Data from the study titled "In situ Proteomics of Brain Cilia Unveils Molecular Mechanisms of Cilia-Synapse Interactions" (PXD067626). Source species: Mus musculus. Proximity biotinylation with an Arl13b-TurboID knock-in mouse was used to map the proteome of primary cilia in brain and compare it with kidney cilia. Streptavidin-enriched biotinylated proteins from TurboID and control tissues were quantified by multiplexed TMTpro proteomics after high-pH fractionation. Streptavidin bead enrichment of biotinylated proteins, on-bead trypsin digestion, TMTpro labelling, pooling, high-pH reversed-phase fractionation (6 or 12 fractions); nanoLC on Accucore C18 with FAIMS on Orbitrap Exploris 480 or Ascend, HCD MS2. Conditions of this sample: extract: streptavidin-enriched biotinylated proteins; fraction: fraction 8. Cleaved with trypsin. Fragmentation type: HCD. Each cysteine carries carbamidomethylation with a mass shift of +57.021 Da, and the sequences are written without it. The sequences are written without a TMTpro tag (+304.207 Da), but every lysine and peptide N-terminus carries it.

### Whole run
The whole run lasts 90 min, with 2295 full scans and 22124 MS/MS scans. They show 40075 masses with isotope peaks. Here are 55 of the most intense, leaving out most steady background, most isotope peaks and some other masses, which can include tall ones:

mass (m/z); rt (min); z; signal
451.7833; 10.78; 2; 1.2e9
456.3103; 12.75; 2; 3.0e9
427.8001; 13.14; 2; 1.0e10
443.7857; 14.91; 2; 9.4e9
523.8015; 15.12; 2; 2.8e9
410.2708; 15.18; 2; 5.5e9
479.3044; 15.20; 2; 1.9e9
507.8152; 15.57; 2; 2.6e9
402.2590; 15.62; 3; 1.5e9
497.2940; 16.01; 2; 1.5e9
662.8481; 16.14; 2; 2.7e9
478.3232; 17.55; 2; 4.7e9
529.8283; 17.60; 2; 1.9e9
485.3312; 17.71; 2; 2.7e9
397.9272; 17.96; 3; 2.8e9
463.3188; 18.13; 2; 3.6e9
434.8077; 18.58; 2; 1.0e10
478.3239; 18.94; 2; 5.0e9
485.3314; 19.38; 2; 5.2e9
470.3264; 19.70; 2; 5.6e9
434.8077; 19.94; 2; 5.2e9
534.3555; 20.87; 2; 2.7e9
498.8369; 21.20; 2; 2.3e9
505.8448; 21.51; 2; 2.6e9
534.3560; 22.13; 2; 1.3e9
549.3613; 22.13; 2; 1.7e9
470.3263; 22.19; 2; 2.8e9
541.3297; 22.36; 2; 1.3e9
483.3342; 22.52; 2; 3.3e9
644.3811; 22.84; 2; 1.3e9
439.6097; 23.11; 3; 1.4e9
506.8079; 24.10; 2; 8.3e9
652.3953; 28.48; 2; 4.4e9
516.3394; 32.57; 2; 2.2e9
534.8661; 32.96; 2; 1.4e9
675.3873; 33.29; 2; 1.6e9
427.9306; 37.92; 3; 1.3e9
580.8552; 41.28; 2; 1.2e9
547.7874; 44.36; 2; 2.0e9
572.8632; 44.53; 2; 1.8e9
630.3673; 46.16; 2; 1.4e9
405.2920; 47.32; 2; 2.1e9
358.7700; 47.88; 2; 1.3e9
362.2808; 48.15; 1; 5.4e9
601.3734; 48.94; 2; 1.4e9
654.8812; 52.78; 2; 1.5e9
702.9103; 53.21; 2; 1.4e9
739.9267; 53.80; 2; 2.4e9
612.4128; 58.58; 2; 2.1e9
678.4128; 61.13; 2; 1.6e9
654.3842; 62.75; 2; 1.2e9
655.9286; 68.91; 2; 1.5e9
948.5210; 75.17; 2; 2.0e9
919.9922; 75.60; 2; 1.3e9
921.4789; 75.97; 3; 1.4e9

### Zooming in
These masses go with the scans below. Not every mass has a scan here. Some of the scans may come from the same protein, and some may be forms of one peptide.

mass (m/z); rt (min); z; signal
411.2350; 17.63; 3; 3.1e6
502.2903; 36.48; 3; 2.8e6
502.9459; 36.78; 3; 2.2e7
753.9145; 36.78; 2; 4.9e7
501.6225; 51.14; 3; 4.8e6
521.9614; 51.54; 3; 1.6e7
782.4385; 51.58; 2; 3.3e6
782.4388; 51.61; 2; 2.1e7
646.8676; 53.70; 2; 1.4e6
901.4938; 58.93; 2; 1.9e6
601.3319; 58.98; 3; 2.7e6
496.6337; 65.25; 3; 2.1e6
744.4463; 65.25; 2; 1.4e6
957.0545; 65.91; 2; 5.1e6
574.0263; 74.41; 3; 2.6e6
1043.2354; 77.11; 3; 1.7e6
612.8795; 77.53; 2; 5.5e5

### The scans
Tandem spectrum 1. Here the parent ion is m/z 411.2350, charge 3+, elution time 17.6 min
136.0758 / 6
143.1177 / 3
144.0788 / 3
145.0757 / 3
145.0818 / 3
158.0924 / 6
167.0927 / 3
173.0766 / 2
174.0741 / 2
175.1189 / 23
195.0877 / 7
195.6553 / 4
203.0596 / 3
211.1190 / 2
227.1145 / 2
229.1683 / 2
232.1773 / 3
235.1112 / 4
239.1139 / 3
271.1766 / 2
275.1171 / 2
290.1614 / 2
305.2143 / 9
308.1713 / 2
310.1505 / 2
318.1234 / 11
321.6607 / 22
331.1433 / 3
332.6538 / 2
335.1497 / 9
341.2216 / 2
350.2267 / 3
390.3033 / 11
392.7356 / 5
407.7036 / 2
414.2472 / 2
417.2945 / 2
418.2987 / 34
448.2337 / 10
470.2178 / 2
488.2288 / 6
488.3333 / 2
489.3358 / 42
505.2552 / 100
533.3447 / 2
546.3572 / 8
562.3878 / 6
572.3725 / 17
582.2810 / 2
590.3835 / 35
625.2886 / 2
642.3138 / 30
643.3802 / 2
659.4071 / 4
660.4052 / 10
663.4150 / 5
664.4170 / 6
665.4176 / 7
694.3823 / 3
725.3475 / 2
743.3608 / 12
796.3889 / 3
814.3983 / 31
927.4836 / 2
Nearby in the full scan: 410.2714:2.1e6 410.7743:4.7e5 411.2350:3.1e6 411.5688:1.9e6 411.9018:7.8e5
Peaks accounted for: 175.1189 is y1, 335.1497 is y2, 448.2337 is y3, 505.2552 is y4, 642.3138 is y5, 321.6607 is y5++, 743.3608 is y6, 814.3983 is y7, 407.7036 is y7++, 418.2987 is b1, 489.3358 is b2, 590.3835 is b3, 392.7356 is b5++, 158.0924 is y1-NH3, 318.1234 is y2-NH3, 488.2288 is y4-NH3, 625.2886 is y5-NH3, 725.3475 is y6-H2O, 796.3889 is y7-H2O, 572.3725 is b3-H2O, 390.3033 is a1, 562.3878 is a3, 167.0927 is int. HG-CO, 195.0877 is int. HG, 211.1190 is int. TH-CO, 239.1139 is int. TH, 308.1713 is int. HGL, 310.1505 is int. ATH, 331.1433 is int. GLC, 305.2143 is whole tag
Potential peptides:
1. IATHGLCR | 99%

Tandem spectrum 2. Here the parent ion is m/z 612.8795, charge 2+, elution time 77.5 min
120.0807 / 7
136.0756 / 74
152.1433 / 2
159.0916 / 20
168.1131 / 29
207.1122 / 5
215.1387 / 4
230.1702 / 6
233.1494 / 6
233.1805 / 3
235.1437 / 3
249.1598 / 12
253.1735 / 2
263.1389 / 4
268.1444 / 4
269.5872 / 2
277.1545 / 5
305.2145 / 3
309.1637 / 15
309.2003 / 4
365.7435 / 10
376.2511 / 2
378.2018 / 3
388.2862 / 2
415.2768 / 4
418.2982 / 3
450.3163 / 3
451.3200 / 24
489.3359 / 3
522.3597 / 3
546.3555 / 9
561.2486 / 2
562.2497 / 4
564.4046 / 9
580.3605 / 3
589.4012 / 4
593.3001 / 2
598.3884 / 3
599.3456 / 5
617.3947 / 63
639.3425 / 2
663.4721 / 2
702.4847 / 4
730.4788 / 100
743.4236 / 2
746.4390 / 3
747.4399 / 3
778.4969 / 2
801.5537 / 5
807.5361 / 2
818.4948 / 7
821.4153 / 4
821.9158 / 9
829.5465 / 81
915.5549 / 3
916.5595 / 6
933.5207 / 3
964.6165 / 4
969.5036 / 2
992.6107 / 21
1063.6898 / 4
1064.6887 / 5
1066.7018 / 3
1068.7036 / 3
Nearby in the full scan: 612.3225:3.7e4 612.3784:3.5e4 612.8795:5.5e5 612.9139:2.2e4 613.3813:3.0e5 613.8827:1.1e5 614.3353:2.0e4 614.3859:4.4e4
Peaks accounted for: 233.1494 is y2, 376.2511 is b1, 489.3359 is b2, 546.3555 is b3, 617.3947 is b4, 730.4788 is b5, 829.5465 is b6, 992.6107 is b7, 215.1387 is y2-H2O, 378.2018 is y3-H2O, 589.4012 is a4, 702.4847 is a5, 801.5537 is a6, 964.6165 is a7, 235.1437 is int. VY-CO, 249.1598 is int. YI-CO, 263.1389 is int. VY, 277.1545 is int. YI, 136.0756 is imm. Y, 305.2145 is whole tag
Potential peptides:
1. ALGAIVYIT | 99%

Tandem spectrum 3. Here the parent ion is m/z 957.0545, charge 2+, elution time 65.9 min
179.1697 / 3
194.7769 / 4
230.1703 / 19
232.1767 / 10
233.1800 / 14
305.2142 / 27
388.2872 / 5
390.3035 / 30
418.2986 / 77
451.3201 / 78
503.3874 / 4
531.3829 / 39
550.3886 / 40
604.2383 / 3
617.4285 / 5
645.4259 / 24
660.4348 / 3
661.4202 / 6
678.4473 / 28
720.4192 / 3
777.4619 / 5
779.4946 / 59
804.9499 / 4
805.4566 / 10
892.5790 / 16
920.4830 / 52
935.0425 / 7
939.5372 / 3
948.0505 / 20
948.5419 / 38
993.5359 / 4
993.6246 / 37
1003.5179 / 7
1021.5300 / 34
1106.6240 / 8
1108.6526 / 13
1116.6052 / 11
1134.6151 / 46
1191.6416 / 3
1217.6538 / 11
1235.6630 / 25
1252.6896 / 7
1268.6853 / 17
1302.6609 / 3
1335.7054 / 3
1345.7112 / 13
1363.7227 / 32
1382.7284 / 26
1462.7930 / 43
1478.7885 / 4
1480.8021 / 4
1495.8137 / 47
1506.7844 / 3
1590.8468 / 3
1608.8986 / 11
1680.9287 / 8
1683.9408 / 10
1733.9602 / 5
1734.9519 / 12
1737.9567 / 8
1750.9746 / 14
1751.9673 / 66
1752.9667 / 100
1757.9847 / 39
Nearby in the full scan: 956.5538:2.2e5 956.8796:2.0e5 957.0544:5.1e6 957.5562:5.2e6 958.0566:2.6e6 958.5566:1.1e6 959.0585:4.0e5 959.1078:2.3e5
Peaks accounted for: 451.3201 is y1, 550.3886 is y2, 678.4473 is y3, 779.4946 is y4, 892.5790 is y5, 993.6246 is y6, 1108.6526 is y7, 1268.6853 is y8, 1382.7284 is y9, 1495.8137 is y10, 418.2986 is b1, 531.3829 is b2, 645.4259 is b3, 805.4566 is b4, 920.4830 is b5, 1021.5300 is b6, 1134.6151 is b7, 1235.6630 is b8, 1363.7227 is b9, 1462.7930 is b10, 660.4348 is y3-H2O, 661.4202 is y3-NH3, 1478.7885 is y10-NH3, 1003.5179 is b6-H2O, 1116.6052 is b7-H2O, 1217.6538 is b8-H2O, 1345.7112 is b9-H2O, 390.3035 is a1, 503.3874 is a2, 617.4285 is a3, 777.4619 is a4, 993.5359 is a6, 1106.6240 is a7, 948.0505 is p-H2O++, 948.5419 is p-NH3++, 305.2142 is whole tag
Potential peptides:
1. ILNCDTITQVK | 99%

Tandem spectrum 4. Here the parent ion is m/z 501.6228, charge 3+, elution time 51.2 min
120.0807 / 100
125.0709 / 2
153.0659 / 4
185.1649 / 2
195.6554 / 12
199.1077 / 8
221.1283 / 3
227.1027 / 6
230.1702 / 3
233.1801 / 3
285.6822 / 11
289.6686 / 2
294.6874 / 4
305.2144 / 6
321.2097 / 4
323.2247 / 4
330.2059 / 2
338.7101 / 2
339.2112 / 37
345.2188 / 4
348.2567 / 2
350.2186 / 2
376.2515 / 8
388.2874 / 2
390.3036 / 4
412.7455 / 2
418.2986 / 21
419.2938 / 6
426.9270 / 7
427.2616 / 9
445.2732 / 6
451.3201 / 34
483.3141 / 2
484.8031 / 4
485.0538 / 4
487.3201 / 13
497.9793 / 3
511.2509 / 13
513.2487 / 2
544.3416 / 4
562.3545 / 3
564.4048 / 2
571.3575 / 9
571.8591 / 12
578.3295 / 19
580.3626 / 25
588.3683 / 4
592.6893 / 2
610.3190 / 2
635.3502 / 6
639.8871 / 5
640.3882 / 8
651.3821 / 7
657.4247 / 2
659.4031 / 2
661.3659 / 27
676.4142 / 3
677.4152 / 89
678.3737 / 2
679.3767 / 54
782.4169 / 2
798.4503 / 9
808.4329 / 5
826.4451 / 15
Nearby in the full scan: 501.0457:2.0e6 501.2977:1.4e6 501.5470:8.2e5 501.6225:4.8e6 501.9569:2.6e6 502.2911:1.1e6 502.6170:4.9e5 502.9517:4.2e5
Peaks accounted for: 451.3201 is y1, 580.3626 is y2, 677.4152 is y3, 339.2112 is y3++, 412.7455 is y4++, 418.2986 is b1, 578.3295 is b2, 679.3767 is b3, 826.4451 is b4, 562.3545 is y2-H2O, 659.4031 is y3-H2O, 330.2059 is y3-H2O++, 661.3659 is b3-H2O, 808.4329 is b4-H2O, 390.3036 is a1, 651.3821 is a3, 798.4503 is a4, 199.1077 is int. PE-CO, 227.1027 is int. PE, 120.0807 is imm. F, 305.2144 is whole tag
Potential peptides:
1. ICTFPEK | 99%

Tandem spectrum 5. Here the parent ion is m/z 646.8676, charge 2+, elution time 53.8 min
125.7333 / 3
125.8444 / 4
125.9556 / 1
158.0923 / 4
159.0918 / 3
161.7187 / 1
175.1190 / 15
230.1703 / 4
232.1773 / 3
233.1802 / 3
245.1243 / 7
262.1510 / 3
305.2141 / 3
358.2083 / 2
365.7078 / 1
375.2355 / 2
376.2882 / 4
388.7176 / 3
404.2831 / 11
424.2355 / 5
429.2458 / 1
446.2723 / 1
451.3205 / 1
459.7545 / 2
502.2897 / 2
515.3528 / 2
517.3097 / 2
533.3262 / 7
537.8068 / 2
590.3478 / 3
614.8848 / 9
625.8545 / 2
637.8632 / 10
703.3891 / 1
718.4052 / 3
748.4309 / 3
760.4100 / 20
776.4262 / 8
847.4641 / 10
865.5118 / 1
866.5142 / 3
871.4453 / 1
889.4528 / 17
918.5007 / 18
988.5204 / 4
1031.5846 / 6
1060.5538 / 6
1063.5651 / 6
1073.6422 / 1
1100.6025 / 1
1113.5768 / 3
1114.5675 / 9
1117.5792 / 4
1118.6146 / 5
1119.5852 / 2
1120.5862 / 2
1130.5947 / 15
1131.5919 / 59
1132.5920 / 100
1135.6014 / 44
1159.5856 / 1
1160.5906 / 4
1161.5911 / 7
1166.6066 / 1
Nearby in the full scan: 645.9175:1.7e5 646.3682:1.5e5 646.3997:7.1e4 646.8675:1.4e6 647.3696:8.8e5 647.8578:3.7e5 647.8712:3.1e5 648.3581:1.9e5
Peaks accounted for: 175.1190 is y1, 262.1510 is y2, 375.2355 is y3, 446.2723 is y4, 517.3097 is y5, 703.3891 is y6, 760.4100 is y7, 889.4528 is y8, 404.2831 is b1, 533.3262 is b2, 590.3478 is b3, 776.4262 is b4, 847.4641 is b5, 918.5007 is b6, 1031.5846 is b7, 1118.6146 is b8, 158.0923 is y1-NH3, 245.1243 is y2-NH3, 358.2083 is y3-NH3, 429.2458 is y4-NH3, 871.4453 is y8-H2O, 1100.6025 is b8-H2O, 376.2882 is a1, 748.4309 is a4, 637.8632 is p-H2O++, 159.0918 is imm. W, 305.2141 is whole tag
Potential peptides:
1. VEGWAALSR | 99%

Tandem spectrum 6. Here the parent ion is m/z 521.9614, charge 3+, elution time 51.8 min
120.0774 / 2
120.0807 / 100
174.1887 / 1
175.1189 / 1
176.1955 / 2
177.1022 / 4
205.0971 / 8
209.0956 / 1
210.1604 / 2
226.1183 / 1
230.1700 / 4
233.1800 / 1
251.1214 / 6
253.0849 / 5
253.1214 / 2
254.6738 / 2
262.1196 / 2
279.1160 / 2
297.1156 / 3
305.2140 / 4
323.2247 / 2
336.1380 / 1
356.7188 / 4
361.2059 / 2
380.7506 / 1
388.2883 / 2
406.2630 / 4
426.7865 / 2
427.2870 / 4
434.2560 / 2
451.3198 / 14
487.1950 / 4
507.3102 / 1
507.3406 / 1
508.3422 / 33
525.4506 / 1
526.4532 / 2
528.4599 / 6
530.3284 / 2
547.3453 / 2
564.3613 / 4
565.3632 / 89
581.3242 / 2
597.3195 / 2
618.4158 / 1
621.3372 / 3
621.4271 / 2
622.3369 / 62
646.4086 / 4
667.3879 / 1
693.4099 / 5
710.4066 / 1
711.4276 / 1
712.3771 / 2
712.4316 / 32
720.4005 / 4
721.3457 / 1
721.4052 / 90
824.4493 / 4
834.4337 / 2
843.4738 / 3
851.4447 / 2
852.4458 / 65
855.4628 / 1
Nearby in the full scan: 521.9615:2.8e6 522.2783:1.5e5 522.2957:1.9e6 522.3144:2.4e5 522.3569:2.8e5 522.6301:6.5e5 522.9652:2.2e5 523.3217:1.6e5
Peaks accounted for: 451.3198 is y1, 508.3422 is y2, 254.6738 is y2++, 565.3632 is y3, 712.4316 is y4, 356.7188 is y4++, 843.4738 is y5, 406.2630 is b1, 507.3102 is b2, 622.3369 is b3, 721.4052 is b4, 852.4458 is b5, 834.4337 is b5-H2O, 693.4099 is a4, 824.4493 is a5, 177.1022 is int. FG-CO, 205.0971 is int. FG, 251.1214 is int. MF-CO, 262.1196 is int. FGG, 279.1160 is int. MF, 336.1380 is int. MFG, 120.0807 is imm. F, 305.2140 is whole tag
Potential peptides:
1. TTDVMFGGK | 99%

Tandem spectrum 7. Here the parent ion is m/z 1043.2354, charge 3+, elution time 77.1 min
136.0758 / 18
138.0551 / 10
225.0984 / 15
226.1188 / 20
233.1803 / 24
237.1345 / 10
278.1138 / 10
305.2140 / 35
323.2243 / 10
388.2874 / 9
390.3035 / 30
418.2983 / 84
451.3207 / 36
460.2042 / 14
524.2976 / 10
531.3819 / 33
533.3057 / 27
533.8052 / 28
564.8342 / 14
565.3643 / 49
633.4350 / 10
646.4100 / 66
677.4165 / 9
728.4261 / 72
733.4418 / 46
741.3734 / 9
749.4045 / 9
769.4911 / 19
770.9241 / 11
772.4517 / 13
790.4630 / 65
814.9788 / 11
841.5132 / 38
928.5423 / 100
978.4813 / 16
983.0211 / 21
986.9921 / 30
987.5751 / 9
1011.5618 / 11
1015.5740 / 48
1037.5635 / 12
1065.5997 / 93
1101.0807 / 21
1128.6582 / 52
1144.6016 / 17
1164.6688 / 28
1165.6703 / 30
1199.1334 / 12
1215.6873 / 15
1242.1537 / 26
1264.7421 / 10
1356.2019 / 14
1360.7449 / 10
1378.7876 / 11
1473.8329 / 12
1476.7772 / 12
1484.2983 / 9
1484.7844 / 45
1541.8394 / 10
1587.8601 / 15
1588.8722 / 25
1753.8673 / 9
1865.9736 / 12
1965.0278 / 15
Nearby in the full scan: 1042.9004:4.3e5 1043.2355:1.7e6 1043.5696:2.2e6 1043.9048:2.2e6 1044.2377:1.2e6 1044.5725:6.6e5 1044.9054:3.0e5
Peaks accounted for: 451.3207 is y1, 565.3643 is y2, 728.4261 is y3, 841.5132 is y4, 928.5423 is y5, 1065.5997 is y6, 533.3057 is y6++, 1164.6688 is y7, 770.9241 is y10++, 418.2983 is b1, 531.3819 is b2, 646.4100 is b3, 733.4418 is b4, 790.4630 is b5, 1015.5740 is b7, 1128.6582 is b8, 1215.6873 is b9, 1587.8601 is b13, 524.2976 is y6-H2O++, 1360.7449 is y9-NH3, 772.4517 is b5-H2O, 390.3035 is a1, 987.5751 is a7, 1037.5635 is p-NH3+++, 225.0984 is int. HS, 226.1188 is int. PQ, 237.1345 is int. VH, 278.1138 is int. YN, 136.0758 is imm. Y, 305.2140 is whole tag, 533.8052 is y6++ isotope, 1165.6703 is y7 isotope, 1588.8722 is b13 isotope
Potential peptides:
1. IIDSGPQLSGSLDYNVVHSLYNK | 99%

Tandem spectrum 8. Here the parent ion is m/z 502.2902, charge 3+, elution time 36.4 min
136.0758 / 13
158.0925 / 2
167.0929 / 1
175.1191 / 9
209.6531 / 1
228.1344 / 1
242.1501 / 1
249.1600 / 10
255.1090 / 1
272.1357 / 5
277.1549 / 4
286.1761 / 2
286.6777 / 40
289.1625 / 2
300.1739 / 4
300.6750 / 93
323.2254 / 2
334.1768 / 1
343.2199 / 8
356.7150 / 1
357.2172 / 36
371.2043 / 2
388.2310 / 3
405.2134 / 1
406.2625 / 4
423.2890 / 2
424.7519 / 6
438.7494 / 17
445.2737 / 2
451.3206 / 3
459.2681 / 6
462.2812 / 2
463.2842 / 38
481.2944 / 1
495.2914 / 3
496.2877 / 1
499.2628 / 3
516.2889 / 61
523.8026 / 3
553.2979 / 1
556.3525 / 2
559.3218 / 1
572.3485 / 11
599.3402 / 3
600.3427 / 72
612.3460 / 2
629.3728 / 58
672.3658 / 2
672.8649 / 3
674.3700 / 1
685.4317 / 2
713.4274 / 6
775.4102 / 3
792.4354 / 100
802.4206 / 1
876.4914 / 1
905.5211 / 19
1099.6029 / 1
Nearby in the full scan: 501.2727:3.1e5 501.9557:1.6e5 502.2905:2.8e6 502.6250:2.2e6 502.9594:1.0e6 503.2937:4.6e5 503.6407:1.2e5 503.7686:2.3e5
Peaks accounted for: 175.1191 is y1, 289.1625 is y2, 388.2310 is y3, 459.2681 is y4, 516.2889 is y5, 629.3728 is y6, 792.4354 is y7, 905.5211 is y8, 1099.6029 is y10, 406.2625 is b1, 463.2842 is b2, 600.3427 is b3, 300.6750 is b3++, 713.4274 is b4, 357.2172 is b4++, 876.4914 is b5, 438.7494 is b5++, 495.2914 is b6++, 523.8026 is b7++, 559.3218 is b8++, 158.0925 is y1-NH3, 272.1357 is y2-NH3, 371.2043 is y3-NH3, 499.2628 is y5-NH3, 612.3460 is y6-NH3, 775.4102 is y7-NH3, 445.2737 is b2-H2O, 572.3485 is a3, 685.4317 is a4, 496.2877 is p-H2O+++, 228.1344 is int. GAV, 242.1501 is int. LGA, 249.1600 is int. IY-CO, 277.1549 is int. IY, 334.1768 is int. YLG, 405.2134 is int. YLGA, 136.0758 is imm. Y
Potential peptides:
1. TGHIYLGAVNR | 99%

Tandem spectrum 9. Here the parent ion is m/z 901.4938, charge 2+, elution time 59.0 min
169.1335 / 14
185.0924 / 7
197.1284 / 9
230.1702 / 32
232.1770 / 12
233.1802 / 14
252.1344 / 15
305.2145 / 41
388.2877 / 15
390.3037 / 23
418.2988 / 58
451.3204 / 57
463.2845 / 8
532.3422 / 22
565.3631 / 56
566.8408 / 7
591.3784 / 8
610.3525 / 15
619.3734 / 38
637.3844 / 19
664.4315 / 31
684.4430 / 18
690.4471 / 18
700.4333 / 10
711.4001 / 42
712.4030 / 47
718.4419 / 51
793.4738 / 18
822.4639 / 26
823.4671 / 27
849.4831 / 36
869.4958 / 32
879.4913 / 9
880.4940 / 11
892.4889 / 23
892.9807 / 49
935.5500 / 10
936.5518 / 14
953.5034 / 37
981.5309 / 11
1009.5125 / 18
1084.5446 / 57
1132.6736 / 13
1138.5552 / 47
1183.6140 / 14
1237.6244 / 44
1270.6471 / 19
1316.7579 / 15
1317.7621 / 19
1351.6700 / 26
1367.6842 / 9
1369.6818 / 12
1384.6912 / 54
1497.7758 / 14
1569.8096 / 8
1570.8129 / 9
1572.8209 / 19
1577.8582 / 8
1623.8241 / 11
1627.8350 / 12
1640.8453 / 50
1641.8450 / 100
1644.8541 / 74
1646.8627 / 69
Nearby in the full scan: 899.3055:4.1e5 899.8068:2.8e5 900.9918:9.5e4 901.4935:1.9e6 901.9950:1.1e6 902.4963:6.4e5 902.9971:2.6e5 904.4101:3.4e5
Peaks accounted for: 451.3204 is y1, 565.3631 is y2, 664.4315 is y3, 793.4738 is y4, 953.5034 is y5, 1084.5446 is y6, 1183.6140 is y7, 1270.6471 is y8, 1384.6912 is y9, 418.2988 is b1, 532.3422 is b2, 619.3734 is b3, 718.4419 is b4, 849.4831 is b5, 1009.5125 is b6, 1138.5552 is b7, 1237.6244 is b8, 1351.6700 is b9, 700.4333 is b4-H2O, 390.3037 is a1, 591.3784 is a3, 690.4471 is a4, 892.4889 is p-H2O++, 892.9807 is p-NH3++, 305.2145 is whole tag
Potential peptides:
1. INSVMCEVNK | 99%
Likely also present: SAFTPATATGSSPSPVLGQGEK [z=3] - 463.2845 is b2, 610.3525 is b3, 637.3844 is y3, 711.4001 is b4, 822.4639 is y5, 879.4913 is b6, 935.5500 is y6

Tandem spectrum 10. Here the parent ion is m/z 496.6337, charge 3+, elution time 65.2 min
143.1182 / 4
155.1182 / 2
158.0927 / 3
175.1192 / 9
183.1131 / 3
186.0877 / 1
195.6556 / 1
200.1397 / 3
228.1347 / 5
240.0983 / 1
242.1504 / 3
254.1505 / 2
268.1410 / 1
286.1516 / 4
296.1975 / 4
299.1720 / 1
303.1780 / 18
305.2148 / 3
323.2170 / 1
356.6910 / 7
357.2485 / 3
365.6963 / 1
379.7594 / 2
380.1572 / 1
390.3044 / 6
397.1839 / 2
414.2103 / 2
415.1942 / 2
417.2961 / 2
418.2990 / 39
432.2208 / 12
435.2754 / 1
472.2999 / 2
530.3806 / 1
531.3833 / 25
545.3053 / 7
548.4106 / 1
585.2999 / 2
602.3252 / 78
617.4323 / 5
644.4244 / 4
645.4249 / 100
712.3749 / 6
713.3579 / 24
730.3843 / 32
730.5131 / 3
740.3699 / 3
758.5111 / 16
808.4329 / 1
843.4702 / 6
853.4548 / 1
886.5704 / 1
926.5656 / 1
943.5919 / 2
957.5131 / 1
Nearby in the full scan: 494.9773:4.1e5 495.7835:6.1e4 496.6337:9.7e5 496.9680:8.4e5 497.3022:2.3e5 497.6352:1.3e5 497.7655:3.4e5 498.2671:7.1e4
Peaks accounted for: 175.1192 is y1, 303.1780 is y2, 432.2208 is y3, 545.3053 is y4, 602.3252 is y5, 730.3843 is y6, 365.6963 is y6++, 843.4702 is y7, 957.5131 is y8, 418.2990 is b1, 531.3833 is b2, 645.4249 is b3, 758.5111 is b4, 886.5704 is b5, 943.5919 is b6, 158.0927 is y1-NH3, 286.1516 is y2-NH3, 414.2103 is y3-H2O, 415.1942 is y3-NH3, 585.2999 is y5-NH3, 712.3749 is y6-H2O, 713.3579 is y6-NH3, 356.6910 is y6-H2O++, 926.5656 is b6-NH3, 390.3044 is a1, 617.4323 is a3, 730.5131 is a4, 186.0877 is int. QG, 200.1397 is int. LN-CO, 228.1347 is int. LN, 242.1504 is int. IQ, 299.1720 is int. IQG, 305.2148 is whole tag
Potential peptides:
1. ILNIQGIEQR | 99%

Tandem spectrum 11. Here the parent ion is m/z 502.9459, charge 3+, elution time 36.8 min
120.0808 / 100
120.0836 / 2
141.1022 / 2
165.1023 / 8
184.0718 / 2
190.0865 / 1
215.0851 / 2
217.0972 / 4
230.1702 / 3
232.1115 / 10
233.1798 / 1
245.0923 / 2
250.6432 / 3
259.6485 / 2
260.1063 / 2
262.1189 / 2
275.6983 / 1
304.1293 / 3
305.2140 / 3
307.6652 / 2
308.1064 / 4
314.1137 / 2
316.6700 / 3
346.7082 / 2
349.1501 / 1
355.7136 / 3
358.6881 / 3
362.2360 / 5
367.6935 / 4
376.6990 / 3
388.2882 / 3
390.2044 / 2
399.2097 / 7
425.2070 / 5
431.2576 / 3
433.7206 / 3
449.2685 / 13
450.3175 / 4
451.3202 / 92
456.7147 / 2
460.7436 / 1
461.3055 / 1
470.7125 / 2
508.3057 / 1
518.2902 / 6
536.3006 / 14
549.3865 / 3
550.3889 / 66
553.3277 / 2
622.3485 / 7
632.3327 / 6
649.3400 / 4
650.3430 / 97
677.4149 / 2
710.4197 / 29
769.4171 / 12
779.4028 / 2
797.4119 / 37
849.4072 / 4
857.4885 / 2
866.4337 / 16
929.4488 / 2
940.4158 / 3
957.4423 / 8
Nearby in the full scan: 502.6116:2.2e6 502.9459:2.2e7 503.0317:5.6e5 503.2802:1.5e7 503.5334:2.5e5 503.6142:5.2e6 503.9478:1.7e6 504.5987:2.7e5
Peaks accounted for: 451.3202 is y1, 550.3889 is y2, 275.6983 is y2++, 710.4197 is y3, 355.7136 is y3++, 857.4885 is y4, 362.2360 is b1, 449.2685 is b2, 536.3006 is b3, 650.3430 is b4, 797.4119 is b5, 957.4423 is b6, 431.2576 is b2-H2O, 518.2902 is b3-H2O, 632.3327 is b4-H2O, 779.4028 is b5-H2O, 940.4158 is b6-NH3, 508.3057 is a3, 622.3485 is a4, 769.4171 is a5, 929.4488 is a6, 232.1115 is int. CV-CO, 260.1063 is int. CV, 262.1189 is int. NF, 308.1064 is int. FC, 349.1501 is int. SNF, 120.0808 is imm. F, 305.2140 is whole tag
Potential peptides:
1. GSSNFCVK | 99%

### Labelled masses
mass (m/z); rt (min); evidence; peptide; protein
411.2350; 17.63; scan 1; IATHGLCR; Fam91a1
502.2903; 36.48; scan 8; TGHIYLGAVNR; Plxna4
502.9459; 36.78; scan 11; GSSNFCVK; Ahcyl1
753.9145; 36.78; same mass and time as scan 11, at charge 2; GSSNFCVK; Ahcyl1
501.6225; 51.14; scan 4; ICTFPEK; Fam91a1
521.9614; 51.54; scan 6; TTDVMFGGK; Ahcyl1
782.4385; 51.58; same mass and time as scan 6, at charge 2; TTDVMFGGK; Ahcyl1
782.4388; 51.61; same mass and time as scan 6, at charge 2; TTDVMFGGK; Ahcyl1
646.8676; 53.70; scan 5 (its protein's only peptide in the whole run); VEGWAALSR; Riox1 (rests on one peptide)
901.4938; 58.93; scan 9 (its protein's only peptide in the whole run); INSVMCEVNK; Bag5 (rests on one peptide)
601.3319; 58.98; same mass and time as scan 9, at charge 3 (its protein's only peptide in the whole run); INSVMCEVNK; Bag5 (rests on one peptide)
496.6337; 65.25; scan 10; ILNIQGIEQR; Plxna4
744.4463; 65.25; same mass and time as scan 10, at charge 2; ILNIQGIEQR; Plxna4
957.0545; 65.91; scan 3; ILNCDTITQVK; Plxna4
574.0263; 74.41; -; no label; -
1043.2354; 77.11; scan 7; IIDSGPQLSGSLDYNVVHSLYNK; Fam91a1
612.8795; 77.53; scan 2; ALGAIVYIT; Ahcyl1

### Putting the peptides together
- Scans 1, 4 and 7: 3 peptides of Protein FAM91A1 (Fam91a1, Q3UVG3). These scans cover residues 184-190, 196-218 and 744-751 of its 837 residues.
- Scans 2, 6 and 11: 3 peptides of S-adenosylhomocysteine hydrolase-like protein 1 (Ahcyl1, Q80SW1). These scans cover residues 101-108, 304-312 and 332-340 of its 530 residues.
- Scans 3, 8 and 10: 3 peptides of Plexin-A4 (Plxna4, Q80UG2). These scans cover residues 59-69, 739-748 and 1518-1528 of its 1893 residues.